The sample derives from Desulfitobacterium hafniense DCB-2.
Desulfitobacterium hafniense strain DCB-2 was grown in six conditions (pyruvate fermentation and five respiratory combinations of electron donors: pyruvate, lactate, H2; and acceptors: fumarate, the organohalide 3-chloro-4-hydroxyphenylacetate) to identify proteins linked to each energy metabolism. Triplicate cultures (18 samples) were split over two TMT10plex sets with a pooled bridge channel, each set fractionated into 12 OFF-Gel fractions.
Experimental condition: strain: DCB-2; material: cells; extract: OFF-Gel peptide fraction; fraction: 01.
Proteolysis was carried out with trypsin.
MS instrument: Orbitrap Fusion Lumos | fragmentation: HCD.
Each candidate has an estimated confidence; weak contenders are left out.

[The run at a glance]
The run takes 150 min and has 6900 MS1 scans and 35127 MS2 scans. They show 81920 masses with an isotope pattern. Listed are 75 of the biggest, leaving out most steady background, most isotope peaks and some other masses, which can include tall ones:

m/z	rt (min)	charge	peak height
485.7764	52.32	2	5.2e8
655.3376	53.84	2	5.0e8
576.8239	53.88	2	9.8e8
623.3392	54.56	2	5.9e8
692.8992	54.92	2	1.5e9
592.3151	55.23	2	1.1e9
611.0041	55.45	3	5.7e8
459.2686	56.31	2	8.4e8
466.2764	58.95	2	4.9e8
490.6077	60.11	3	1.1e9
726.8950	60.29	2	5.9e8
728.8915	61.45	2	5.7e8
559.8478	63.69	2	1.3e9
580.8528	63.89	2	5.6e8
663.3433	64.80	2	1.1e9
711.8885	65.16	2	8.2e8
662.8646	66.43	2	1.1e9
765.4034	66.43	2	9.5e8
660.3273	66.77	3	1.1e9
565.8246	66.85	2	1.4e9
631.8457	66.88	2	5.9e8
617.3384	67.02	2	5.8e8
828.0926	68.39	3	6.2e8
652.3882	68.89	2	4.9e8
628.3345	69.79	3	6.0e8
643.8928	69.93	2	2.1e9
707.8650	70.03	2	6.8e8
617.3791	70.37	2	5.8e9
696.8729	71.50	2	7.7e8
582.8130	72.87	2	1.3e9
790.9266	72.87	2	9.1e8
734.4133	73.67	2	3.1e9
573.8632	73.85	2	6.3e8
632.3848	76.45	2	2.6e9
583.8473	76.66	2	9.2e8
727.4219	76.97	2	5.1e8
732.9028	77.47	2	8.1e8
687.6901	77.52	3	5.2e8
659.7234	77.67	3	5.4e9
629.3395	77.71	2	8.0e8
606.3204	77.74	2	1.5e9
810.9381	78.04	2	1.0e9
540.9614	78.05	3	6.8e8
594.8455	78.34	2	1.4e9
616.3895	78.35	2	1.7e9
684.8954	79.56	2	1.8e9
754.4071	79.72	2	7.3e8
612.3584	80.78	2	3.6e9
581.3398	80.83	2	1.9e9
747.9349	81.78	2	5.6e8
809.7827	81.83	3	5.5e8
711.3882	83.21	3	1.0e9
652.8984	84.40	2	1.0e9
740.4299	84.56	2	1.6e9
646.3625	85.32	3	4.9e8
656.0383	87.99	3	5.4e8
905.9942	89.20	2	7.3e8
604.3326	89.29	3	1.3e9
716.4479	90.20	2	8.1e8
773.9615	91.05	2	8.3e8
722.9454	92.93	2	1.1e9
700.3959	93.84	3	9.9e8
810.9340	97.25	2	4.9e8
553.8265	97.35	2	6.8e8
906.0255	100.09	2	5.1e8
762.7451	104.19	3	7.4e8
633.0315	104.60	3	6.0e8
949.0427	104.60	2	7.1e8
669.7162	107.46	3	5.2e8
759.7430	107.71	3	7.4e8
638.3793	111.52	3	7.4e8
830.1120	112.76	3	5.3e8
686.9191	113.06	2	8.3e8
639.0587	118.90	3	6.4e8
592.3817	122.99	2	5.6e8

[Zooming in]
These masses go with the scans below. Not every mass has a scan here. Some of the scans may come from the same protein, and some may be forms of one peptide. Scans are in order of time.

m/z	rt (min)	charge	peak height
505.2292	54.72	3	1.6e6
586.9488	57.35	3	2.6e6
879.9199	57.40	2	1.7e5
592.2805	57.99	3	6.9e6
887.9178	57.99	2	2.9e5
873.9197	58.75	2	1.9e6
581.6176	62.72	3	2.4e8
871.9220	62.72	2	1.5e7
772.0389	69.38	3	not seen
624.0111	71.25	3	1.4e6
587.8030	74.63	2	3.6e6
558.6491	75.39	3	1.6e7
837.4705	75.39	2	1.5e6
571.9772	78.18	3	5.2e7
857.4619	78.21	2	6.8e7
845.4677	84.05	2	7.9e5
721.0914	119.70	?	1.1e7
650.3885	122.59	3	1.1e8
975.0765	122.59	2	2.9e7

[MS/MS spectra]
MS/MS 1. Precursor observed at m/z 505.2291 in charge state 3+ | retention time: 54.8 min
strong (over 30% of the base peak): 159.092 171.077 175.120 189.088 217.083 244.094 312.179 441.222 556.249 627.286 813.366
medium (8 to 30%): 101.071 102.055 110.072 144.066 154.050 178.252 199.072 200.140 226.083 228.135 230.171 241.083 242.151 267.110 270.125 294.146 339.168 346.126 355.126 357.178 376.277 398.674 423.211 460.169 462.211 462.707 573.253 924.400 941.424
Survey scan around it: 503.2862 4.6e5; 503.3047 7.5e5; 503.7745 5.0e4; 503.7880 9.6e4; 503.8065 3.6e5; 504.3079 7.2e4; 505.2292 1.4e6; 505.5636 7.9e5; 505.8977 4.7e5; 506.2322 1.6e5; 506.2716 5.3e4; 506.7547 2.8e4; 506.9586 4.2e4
Labelled peaks:
y1 175.120
y2 312.179
y3 441.222
y4 556.249
y5 627.286
y6 813.366
y7 941.424
b2 217.083
b3 346.126
b4 460.169
b5 573.253
y3-H2O 423.211
y6-NH3++ 398.674
y7-NH3 924.400
y7-H2O++ 462.211
y7-NH3++ 462.707
b2-H2O 199.072
a2 189.088
int. NL-CO 200.140
int. EN-H2O 226.083
int. NL 228.135
int. LQ 242.151
int. EN 244.094
int. EH 267.110
int. ENL-H2O 339.168
int. ENL 357.178
imm(Q) 101.071
imm(E) 102.055
imm(H) 110.072
imm(W) 159.092
Leading candidate: SEENLQWADEHR
Probability correct: 99%

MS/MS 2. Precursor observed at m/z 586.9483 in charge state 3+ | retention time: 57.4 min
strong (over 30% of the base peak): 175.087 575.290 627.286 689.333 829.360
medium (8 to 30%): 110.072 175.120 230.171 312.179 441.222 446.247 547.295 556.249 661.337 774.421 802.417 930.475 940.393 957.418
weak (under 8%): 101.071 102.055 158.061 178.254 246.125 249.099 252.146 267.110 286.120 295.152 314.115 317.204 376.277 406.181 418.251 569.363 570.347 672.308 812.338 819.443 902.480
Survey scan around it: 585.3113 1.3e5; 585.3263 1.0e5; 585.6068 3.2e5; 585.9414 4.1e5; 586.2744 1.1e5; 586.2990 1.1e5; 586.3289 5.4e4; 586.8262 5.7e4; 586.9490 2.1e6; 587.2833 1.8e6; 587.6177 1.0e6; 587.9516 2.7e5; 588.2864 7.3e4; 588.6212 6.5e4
Relative to scan 1, the neutral mass is about 245.16 Da heavier. The peaks in common include that scan's y1, y2, y3, y4 and y5.
Labelled peaks:
y1 175.120
y2 312.179
y3 441.222
y4 556.249
y5 627.286
y6 829.360
y7 957.418
b1 317.204
b2 446.247
b3 575.290
b4 689.333
b5 802.417
b6 930.475
y2-NH3 295.152
y6-NH3 812.338
y6-H2O++ 406.181
y7-NH3 940.393
b4-NH3 672.308
a2 418.251
a3 547.295
a4 661.337
a5 774.421
a6 902.480
int. EH-H2O 249.099
int. EH 267.110
imm(Q) 101.071
imm(E) 102.055
imm(H) 110.072
cleaved tag 230.171
Leading candidate: [TMT6plex]-SEENLQW[Oxidation]ADEHR
Probability correct: 90%

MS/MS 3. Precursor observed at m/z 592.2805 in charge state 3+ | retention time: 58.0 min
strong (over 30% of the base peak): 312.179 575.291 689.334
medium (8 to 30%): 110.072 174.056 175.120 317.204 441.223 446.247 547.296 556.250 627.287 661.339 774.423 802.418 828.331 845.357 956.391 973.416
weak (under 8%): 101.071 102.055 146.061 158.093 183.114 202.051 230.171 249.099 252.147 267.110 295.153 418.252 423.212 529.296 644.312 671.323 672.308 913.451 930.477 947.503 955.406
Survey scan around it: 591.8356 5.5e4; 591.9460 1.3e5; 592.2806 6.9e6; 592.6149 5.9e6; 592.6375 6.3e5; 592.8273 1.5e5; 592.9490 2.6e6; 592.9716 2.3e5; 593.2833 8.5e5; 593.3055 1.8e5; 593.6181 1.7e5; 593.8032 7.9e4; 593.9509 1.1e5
Against scan 1, this peptide measures about 261.15 Da heavier. The peaks in common include scan 1's y1, y2, y3, y4 and y5.
Labelled peaks:
y1 175.120
y2 312.179
y3 441.223
y4 556.250
y5 627.287
y6 845.357
y7 973.416
b1 317.204
b2 446.247
b3 575.291
b4 689.334
b5 802.418
b6 930.477
y1-NH3 158.093
y2-NH3 295.153
y3-H2O 423.212
y6-NH3 828.331
y7-H2O 955.406
y7-NH3 956.391
b4-H2O 671.323
b4-NH3 672.308
b6-NH3 913.451
a2 418.252
a3 547.296
a4 661.339
a5 774.423
int. EH-H2O 249.099
int. EH 267.110
imm(Q) 101.071
imm(E) 102.055
imm(H) 110.072
cleaved tag 230.171
Leading candidate: [TMT6plex]-SEENLQW[Dioxidation]ADEHR
Probability correct: 90%

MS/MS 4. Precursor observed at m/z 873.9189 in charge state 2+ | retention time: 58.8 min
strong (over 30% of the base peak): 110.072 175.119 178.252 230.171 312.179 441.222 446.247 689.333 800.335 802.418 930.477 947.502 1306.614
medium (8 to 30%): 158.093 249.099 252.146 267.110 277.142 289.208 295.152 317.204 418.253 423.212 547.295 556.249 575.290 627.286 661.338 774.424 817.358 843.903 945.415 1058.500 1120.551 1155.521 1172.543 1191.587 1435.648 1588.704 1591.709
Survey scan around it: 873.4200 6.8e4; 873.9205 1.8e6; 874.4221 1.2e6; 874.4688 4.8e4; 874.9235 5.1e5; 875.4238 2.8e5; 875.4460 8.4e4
Against scan 1, this peptide measures about 233.16 Da heavier. Recurring here: scan 1's y1, y2, y3, y4 and y5.
Labelled peaks:
y1 175.119
y2 312.179
y3 441.222
y4 556.249
y5 627.286
y6 817.358
y7 945.415
y8 1058.500
y9 1172.543
b1 317.204
b2 446.247
b3 575.290
b4 689.333
b5 802.418
b6 930.477
b7 1120.551
b8 1191.587
b9 1306.614
b10 1435.648
y1-NH3 158.093
y2-NH3 295.152
y3-H2O 423.212
y6-NH3 800.335
y9-NH3 1155.521
a1 289.208
a2 418.253
a3 547.295
a4 661.338
a5 774.424
int. EH-H2O 249.099
int. EH 267.110
imm(H) 110.072
cleaved tag 230.171
Leading candidate: [TMT6plex]-SEENLQW[Trp->Kynurenin]ADEHR
Probability correct: 90%

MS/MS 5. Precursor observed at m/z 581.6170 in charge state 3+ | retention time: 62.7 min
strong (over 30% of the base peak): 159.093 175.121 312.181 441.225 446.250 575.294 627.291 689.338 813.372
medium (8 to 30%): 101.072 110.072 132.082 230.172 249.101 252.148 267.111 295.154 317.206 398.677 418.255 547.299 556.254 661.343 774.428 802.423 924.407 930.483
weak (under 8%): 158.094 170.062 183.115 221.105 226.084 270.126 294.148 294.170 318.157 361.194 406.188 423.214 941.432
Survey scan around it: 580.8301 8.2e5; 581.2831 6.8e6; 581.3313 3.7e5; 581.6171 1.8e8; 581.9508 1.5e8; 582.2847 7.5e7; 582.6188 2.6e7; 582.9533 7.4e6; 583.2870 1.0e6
Compared with scan 1, the neutral mass is about 229.16 Da heavier. Recurring here: that scan's y1, y2, y3, y4, y5, y6 and y7. Moved by the same mass: that scan's b2 to 446.250, b3 to 575.294, b4 to 689.338, b5 to 802.423.
Labelled peaks:
y1 175.121
y2 312.181
y3 441.225
y4 556.254
y5 627.291
y6 813.372
y7 941.432
b1 317.206
b2 446.250
b3 575.294
b4 689.338
b5 802.423
b6 930.483
y1-NH3 158.094
y2-H2O 294.170
y2-NH3 295.154
y3-H2O 423.214
y6-NH3++ 398.677
y7-NH3 924.407
a2 418.255
a3 547.299
a4 661.343
a5 774.428
int. EH-H2O 249.101
int. EH 267.111
imm(Q) 101.072
imm(H) 110.072
imm(W) 159.093
cleaved tag 230.172
Leading candidate: [TMT6plex]-SEENLQWADEHR
Probability correct: 99%

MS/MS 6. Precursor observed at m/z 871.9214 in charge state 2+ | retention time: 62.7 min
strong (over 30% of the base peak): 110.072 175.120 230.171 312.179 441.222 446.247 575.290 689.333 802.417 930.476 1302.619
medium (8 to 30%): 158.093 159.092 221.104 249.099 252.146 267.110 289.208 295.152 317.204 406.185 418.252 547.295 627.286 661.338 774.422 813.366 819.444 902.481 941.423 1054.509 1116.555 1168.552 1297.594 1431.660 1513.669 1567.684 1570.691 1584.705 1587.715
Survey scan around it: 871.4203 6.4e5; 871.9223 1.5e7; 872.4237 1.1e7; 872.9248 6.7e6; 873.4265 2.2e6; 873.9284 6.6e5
Same neutral mass as scan 5, in a different charge state and at about the same time. The peaks in common include that scan's b5, b6, y1, y2, y3, y5, y6 and y7.
Labelled peaks:
y1 175.120
y2 312.179
y3 441.222
y5 627.286
y6 813.366
y7 941.423
y8 1054.509
y9 1168.552
y10 1297.594
b1 317.204
b2 446.247
b3 575.290
b4 689.333
b5 802.417
b6 930.476
b7 1116.555
b9 1302.619
b10 1431.660
y1-NH3 158.093
y2-NH3 295.152
a1 289.208
a2 418.252
a3 547.295
a4 661.338
a5 774.422
a6 902.481
int. EH-H2O 249.099
int. EH 267.110
imm(H) 110.072
imm(W) 159.092
cleaved tag 230.171
Leading candidate: [TMT6plex]-SEENLQWADEHR
Probability correct: 99%

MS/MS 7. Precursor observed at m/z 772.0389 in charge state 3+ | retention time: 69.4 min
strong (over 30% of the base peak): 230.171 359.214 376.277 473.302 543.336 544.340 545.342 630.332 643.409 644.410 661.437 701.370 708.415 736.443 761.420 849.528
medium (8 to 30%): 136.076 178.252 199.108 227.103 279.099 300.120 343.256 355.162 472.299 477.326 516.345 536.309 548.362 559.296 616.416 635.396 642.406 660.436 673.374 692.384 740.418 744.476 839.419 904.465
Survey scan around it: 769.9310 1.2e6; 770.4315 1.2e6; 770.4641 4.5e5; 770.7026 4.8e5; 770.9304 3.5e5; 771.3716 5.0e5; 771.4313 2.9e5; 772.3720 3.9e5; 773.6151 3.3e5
Labelled peaks:
y1 376.277
y2 536.309
y4 761.420
b1 343.256
b4 692.384
b5 839.419
b6-CH4SO 904.465
imm(Y) 136.076
cleaved tag 230.171
Leading candidate: [TMT6plex]-IYEGM[Oxidation]EAPEQC[Carbamidomethyl]PQC[Carbamidomethyl]K[TMT6plex]
Probability correct: 80%

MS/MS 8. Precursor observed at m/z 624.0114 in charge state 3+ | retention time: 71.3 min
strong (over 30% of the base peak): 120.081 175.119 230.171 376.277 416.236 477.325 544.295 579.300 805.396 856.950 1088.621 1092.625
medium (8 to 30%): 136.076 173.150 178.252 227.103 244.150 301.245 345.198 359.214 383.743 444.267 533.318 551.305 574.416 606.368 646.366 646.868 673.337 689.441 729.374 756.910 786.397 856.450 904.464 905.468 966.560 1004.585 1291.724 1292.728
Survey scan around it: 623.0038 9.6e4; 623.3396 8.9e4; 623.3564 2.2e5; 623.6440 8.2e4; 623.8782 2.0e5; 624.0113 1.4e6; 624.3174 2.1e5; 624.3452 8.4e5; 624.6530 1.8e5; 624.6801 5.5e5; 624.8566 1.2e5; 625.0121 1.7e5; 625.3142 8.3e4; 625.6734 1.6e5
Labelled peaks:
y1 175.119
y4++ 383.743
y6 966.560
y7++ 533.318
y9 1291.724
y9++ 646.366
b1 359.214
b2 416.236
b3 579.300
b5 805.396
b6 904.464
a3 551.305
imm(Y) 136.076
cleaved tag 230.171
y9++ iso1 646.868
y9 iso1 1292.728
Leading candidate: [TMT6plex]-EGYPEVAEAYK[TMT6plex]R
Probability correct: 99%

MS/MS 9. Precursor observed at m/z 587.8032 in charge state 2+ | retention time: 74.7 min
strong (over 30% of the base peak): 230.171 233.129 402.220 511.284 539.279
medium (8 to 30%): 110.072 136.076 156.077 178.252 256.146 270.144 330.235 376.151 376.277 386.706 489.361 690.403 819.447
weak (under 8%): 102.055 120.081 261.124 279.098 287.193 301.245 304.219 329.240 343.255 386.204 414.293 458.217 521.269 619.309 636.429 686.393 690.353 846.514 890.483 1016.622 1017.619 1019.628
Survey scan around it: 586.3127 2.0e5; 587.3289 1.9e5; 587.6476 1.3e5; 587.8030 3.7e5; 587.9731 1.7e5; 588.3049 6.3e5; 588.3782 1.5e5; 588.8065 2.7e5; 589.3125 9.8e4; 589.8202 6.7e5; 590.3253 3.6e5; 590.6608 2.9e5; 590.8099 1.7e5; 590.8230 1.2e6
Labelled peaks:
y1 156.077
b1 343.255
b2 414.293
b4 690.403
b5 819.447
b6 890.483
imm(E) 102.055
imm(H) 110.072
imm(F) 120.081
cleaved tag 230.171
Leading candidate: [TMT6plex]-IAFEEAEH
Probability correct: 80%

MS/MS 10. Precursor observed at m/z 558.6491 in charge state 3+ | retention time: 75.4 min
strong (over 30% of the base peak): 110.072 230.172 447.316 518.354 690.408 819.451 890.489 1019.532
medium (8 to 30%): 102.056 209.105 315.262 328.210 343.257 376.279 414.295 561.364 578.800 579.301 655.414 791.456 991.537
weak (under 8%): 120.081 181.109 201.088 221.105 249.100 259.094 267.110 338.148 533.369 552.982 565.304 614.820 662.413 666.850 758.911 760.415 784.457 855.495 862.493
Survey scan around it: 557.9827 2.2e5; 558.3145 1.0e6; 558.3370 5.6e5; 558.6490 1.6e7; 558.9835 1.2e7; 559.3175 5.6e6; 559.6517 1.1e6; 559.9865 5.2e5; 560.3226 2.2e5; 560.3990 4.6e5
Labelled peaks:
y1 376.279
y2 447.316
y3 518.354
y4 655.414
y4++ 328.210
y5 784.457
y6 855.495
b1 343.257
b2 414.295
b3 561.364
b4 690.408
b5 819.451
b6 890.489
b7 1019.532
b8++ 578.800
a1 315.262
a3 533.369
a4 662.413
a5 791.456
a6 862.493
a7 991.537
int. HA-CO 181.109
int. EA 201.088
int. HA 209.105
int. EH-H2O 249.100
int. EE 259.094
int. EH 267.110
int. AEH 338.148
imm(E) 102.056
imm(H) 110.072
imm(F) 120.081
cleaved tag 230.172
b8++ iso1 579.301
Leading candidate: [TMT6plex]-IAFEEAEHAAK[TMT6plex]
Probability correct: 99%

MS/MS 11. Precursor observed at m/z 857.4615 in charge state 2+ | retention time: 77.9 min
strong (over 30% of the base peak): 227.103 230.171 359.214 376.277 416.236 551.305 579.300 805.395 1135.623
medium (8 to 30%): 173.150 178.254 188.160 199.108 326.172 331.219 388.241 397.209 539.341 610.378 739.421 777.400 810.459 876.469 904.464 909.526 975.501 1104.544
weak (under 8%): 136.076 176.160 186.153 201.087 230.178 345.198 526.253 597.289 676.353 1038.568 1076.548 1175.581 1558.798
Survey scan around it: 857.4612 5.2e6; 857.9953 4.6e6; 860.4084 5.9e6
Against scan 8, the neutral mass is about 156.10 Da lighter. Shared peaks include scan 8's b1, b2, b3, b5 and b6. Shifted by that mass: that scan's y6 to 810.459 (y5 here), y9 to 1135.623 (y8 here).
Labelled peaks:
y1 376.277
y2 539.341
y3 610.378
y4 739.421
y5 810.459
y6 909.526
y7 1038.568
y8 1135.623
b1 359.214
b2 416.236
b3 579.300
b4 676.353
b5 805.395
b6 904.464
b7 975.501
b8 1104.544
b9 1175.581
a1 331.219
a2 388.241
a3 551.305
a5 777.400
a6 876.469
a8 1076.548
int. PE-CO 199.108
int. AE 201.087
int. PE 227.103
int. PEV 326.172
int. PEVA 397.209
int. PEVAE 526.253
int. PEVAEA 597.289
imm(Y) 136.076
cleaved tag 230.171
Leading candidate: [TMT6plex]-EGYPEVAEAYK[TMT6plex]
Probability correct: 99%

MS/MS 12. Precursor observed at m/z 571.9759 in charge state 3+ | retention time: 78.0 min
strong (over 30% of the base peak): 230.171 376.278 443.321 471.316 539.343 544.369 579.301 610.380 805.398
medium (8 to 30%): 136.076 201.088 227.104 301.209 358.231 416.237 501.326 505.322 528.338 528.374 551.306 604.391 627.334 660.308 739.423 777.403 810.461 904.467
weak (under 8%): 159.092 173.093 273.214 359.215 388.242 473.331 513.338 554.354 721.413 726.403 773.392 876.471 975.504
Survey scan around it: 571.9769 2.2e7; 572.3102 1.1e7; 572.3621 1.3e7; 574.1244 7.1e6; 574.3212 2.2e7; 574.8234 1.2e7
Same neutral mass as scan 11, in a different charge state and at about the same time. Shared peaks include scan 11's b5, b6, b7, y1, y2, y3, y4 and y5.
Labelled peaks:
y1 376.278
y2 539.343
y3 610.380
y4 739.423
y5 810.461
b1 359.215
b2 416.237
b3 579.301
b5 805.398
b6 904.467
b7 975.504
y4-H2O 721.413
a2 388.242
a3 551.306
a5 777.403
a6 876.471
int. AE-CO 173.093
int. AE 201.088
int. PE 227.104
imm(Y) 136.076
cleaved tag 230.171
Leading candidate: [TMT6plex]-EGYPEVAEAYK[TMT6plex]
Probability correct: 99%

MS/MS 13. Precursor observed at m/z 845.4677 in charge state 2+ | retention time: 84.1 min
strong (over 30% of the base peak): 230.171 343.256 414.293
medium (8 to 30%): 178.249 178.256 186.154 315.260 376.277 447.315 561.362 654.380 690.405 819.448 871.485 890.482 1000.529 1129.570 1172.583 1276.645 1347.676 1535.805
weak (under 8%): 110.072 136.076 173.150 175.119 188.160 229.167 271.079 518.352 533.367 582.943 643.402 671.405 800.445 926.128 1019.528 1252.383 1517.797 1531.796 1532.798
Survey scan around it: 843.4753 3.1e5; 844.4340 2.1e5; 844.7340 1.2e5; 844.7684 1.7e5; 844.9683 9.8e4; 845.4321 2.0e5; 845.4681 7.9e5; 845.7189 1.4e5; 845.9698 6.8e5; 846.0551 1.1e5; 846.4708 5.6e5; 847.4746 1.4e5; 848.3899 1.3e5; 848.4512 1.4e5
Relative to scan 10, the neutral mass is about 16.00 Da heavier. Recurring here: scan 10's b3, b4, b5, b6, b7, y1, y2 and y3. Moved by the same mass: scan 10's y4 to 671.405, y5 to 800.445, y6 to 871.485.
Labelled peaks:
y1 376.277
y2 447.315
y3 518.352
y4 671.405
y5 800.445
y6 871.485
y7 1000.529
y8 1129.570
y9 1276.645
y10 1347.676
b1 343.256
b2 414.293
b3 561.362
b4 690.405
b5 819.448
b6 890.482
b7 1019.528
b8 1172.583
y4-NH3 654.380
a1 315.260
a3 533.367
imm(H) 110.072
cleaved tag 230.171
Leading candidate: [TMT6plex]-IAFEEAEH[Oxidation]AAK[TMT6plex]
Probability correct: 90%

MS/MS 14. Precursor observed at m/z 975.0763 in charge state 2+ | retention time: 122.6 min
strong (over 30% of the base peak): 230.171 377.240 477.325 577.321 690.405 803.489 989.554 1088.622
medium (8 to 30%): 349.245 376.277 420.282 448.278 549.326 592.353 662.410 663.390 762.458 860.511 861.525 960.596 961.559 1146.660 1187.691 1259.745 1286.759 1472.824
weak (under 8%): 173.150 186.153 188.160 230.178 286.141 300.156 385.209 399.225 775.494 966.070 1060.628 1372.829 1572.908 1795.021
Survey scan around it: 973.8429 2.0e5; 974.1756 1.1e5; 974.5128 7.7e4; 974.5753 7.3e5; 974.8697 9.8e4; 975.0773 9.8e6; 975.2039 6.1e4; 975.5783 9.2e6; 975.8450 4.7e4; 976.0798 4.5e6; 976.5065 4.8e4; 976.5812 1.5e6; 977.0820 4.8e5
Labelled peaks:
y1 376.277
y2 477.325
y3 592.353
y4 663.390
y5 762.458
y6 861.525
y7 960.596
y9 1146.660
y10 1259.745
y11 1372.829
y13 1572.908
b1 377.240
b2 448.278
b3 577.321
b4 690.405
b5 803.489
b6 860.511
b7 989.554
b8 1088.622
b9 1187.691
b10 1286.759
b12 1472.824
a1 349.245
a2 420.282
a3 549.326
a4 662.410
a5 775.494
a7 961.559
a8 1060.628
precursor-H2O++ 966.070
int. GEV 286.141
int. LGE 300.156
int. GEVV 385.209
int. LGEV 399.225
cleaved tag 230.171
Leading candidate: [TMT6plex]-FAELLGEVVVADTK[TMT6plex]
Probability correct: 99%

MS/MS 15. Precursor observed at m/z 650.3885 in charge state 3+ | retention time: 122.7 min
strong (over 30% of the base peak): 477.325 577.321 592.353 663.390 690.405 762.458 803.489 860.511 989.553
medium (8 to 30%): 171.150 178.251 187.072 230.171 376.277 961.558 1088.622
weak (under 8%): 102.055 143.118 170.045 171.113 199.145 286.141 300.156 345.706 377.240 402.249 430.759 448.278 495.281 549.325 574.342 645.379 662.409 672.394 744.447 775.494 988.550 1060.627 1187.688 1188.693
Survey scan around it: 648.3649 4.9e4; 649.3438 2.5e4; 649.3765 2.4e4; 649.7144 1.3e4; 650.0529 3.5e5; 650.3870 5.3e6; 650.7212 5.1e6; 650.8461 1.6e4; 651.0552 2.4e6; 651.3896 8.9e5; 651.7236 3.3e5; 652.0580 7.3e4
Same neutral mass as scan 14, in a different charge state and at about the same time. Shared peaks include scan 14's b7, b8, b9, y1, y2, y3, y4 and y5.
Labelled peaks:
y1 376.277
y2 477.325
y3 592.353
y4 663.390
y5 762.458
b1 377.240
b2 448.278
b3 577.321
b4 690.405
b5 803.489
b6 860.511
b7 989.553
b8 1088.622
b9 1187.688
y3-H2O 574.342
y4-H2O 645.379
y5-H2O 744.447
b4-H2O 672.394
a3 549.325
a4 662.409
a5 775.494
a7 961.558
a8 1060.627
int. LG-CO 143.118
int. LG 171.113
int. VV-CO 171.150
int. GE 187.072
int. VV 199.145
int. GEV 286.141
int. LGE 300.156
imm(E) 102.055
cleaved tag 230.171
b9 iso1 1188.693
Leading candidate: [TMT6plex]-FAELLGEVVVADTK[TMT6plex]
Probability correct: 99%

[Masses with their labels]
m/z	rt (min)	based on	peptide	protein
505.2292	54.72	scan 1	SEENLQWADEHR	Rubrerythrin (B8FWS0)
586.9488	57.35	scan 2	[TMT6plex]-SEENLQW[Oxidation]ADEHR	Rubrerythrin (B8FWS0)
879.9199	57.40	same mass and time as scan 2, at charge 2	[TMT6plex]-SEENLQW[Oxidation]ADEHR	Rubrerythrin (B8FWS0)
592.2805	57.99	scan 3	[TMT6plex]-SEENLQW[Dioxidation]ADEHR	Rubrerythrin (B8FWS0)
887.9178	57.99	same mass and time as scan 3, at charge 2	[TMT6plex]-SEENLQW[Dioxidation]ADEHR	Rubrerythrin (B8FWS0)
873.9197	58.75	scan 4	[TMT6plex]-SEENLQW[Trp->Kynurenin]ADEHR	Rubrerythrin (B8FWS0)
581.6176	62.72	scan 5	[TMT6plex]-SEENLQWADEHR	Rubrerythrin (B8FWS0)
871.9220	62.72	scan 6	[TMT6plex]-SEENLQWADEHR	Rubrerythrin (B8FWS0)
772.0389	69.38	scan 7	[TMT6plex]-IYEGM[Oxidation]EAPEQC[Carbamidomethyl]PQC[Carbamidomethyl]K[TMT6plex] (uncertain)	Rubrerythrin (B8FWS0), if the peptide is right
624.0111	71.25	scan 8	[TMT6plex]-EGYPEVAEAYK[TMT6plex]R	Rubrerythrin (B8FWS0)
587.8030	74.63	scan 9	[TMT6plex]-IAFEEAEH (uncertain)	Rubrerythrin (B8FWS0), if the peptide is right
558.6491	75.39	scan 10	[TMT6plex]-IAFEEAEHAAK[TMT6plex]	Rubrerythrin (B8FWS0)
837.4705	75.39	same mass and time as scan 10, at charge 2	[TMT6plex]-IAFEEAEHAAK[TMT6plex]	Rubrerythrin (B8FWS0)
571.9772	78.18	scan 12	[TMT6plex]-EGYPEVAEAYK[TMT6plex]	Rubrerythrin (B8FWS0)
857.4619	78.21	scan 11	[TMT6plex]-EGYPEVAEAYK[TMT6plex]	Rubrerythrin (B8FWS0)
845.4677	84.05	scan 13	[TMT6plex]-IAFEEAEH[Oxidation]AAK[TMT6plex]	Rubrerythrin (B8FWS0)
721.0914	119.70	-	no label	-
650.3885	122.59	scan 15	[TMT6plex]-FAELLGEVVVADTK[TMT6plex]	Rubrerythrin (B8FWS0)
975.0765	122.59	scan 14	[TMT6plex]-FAELLGEVVVADTK[TMT6plex]	Rubrerythrin (B8FWS0)

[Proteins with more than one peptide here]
- Scans 1, 2, 3, 4, 5, 6, 8, 10, 11, 12, 13, 14 and 15: 5 peptides of Rubrerythrin (Dhaf_4567, B8FWS0). These scans cover residues 36-47 and 86-122 of its 181 residues. Scans 7 and 9 may belong here too.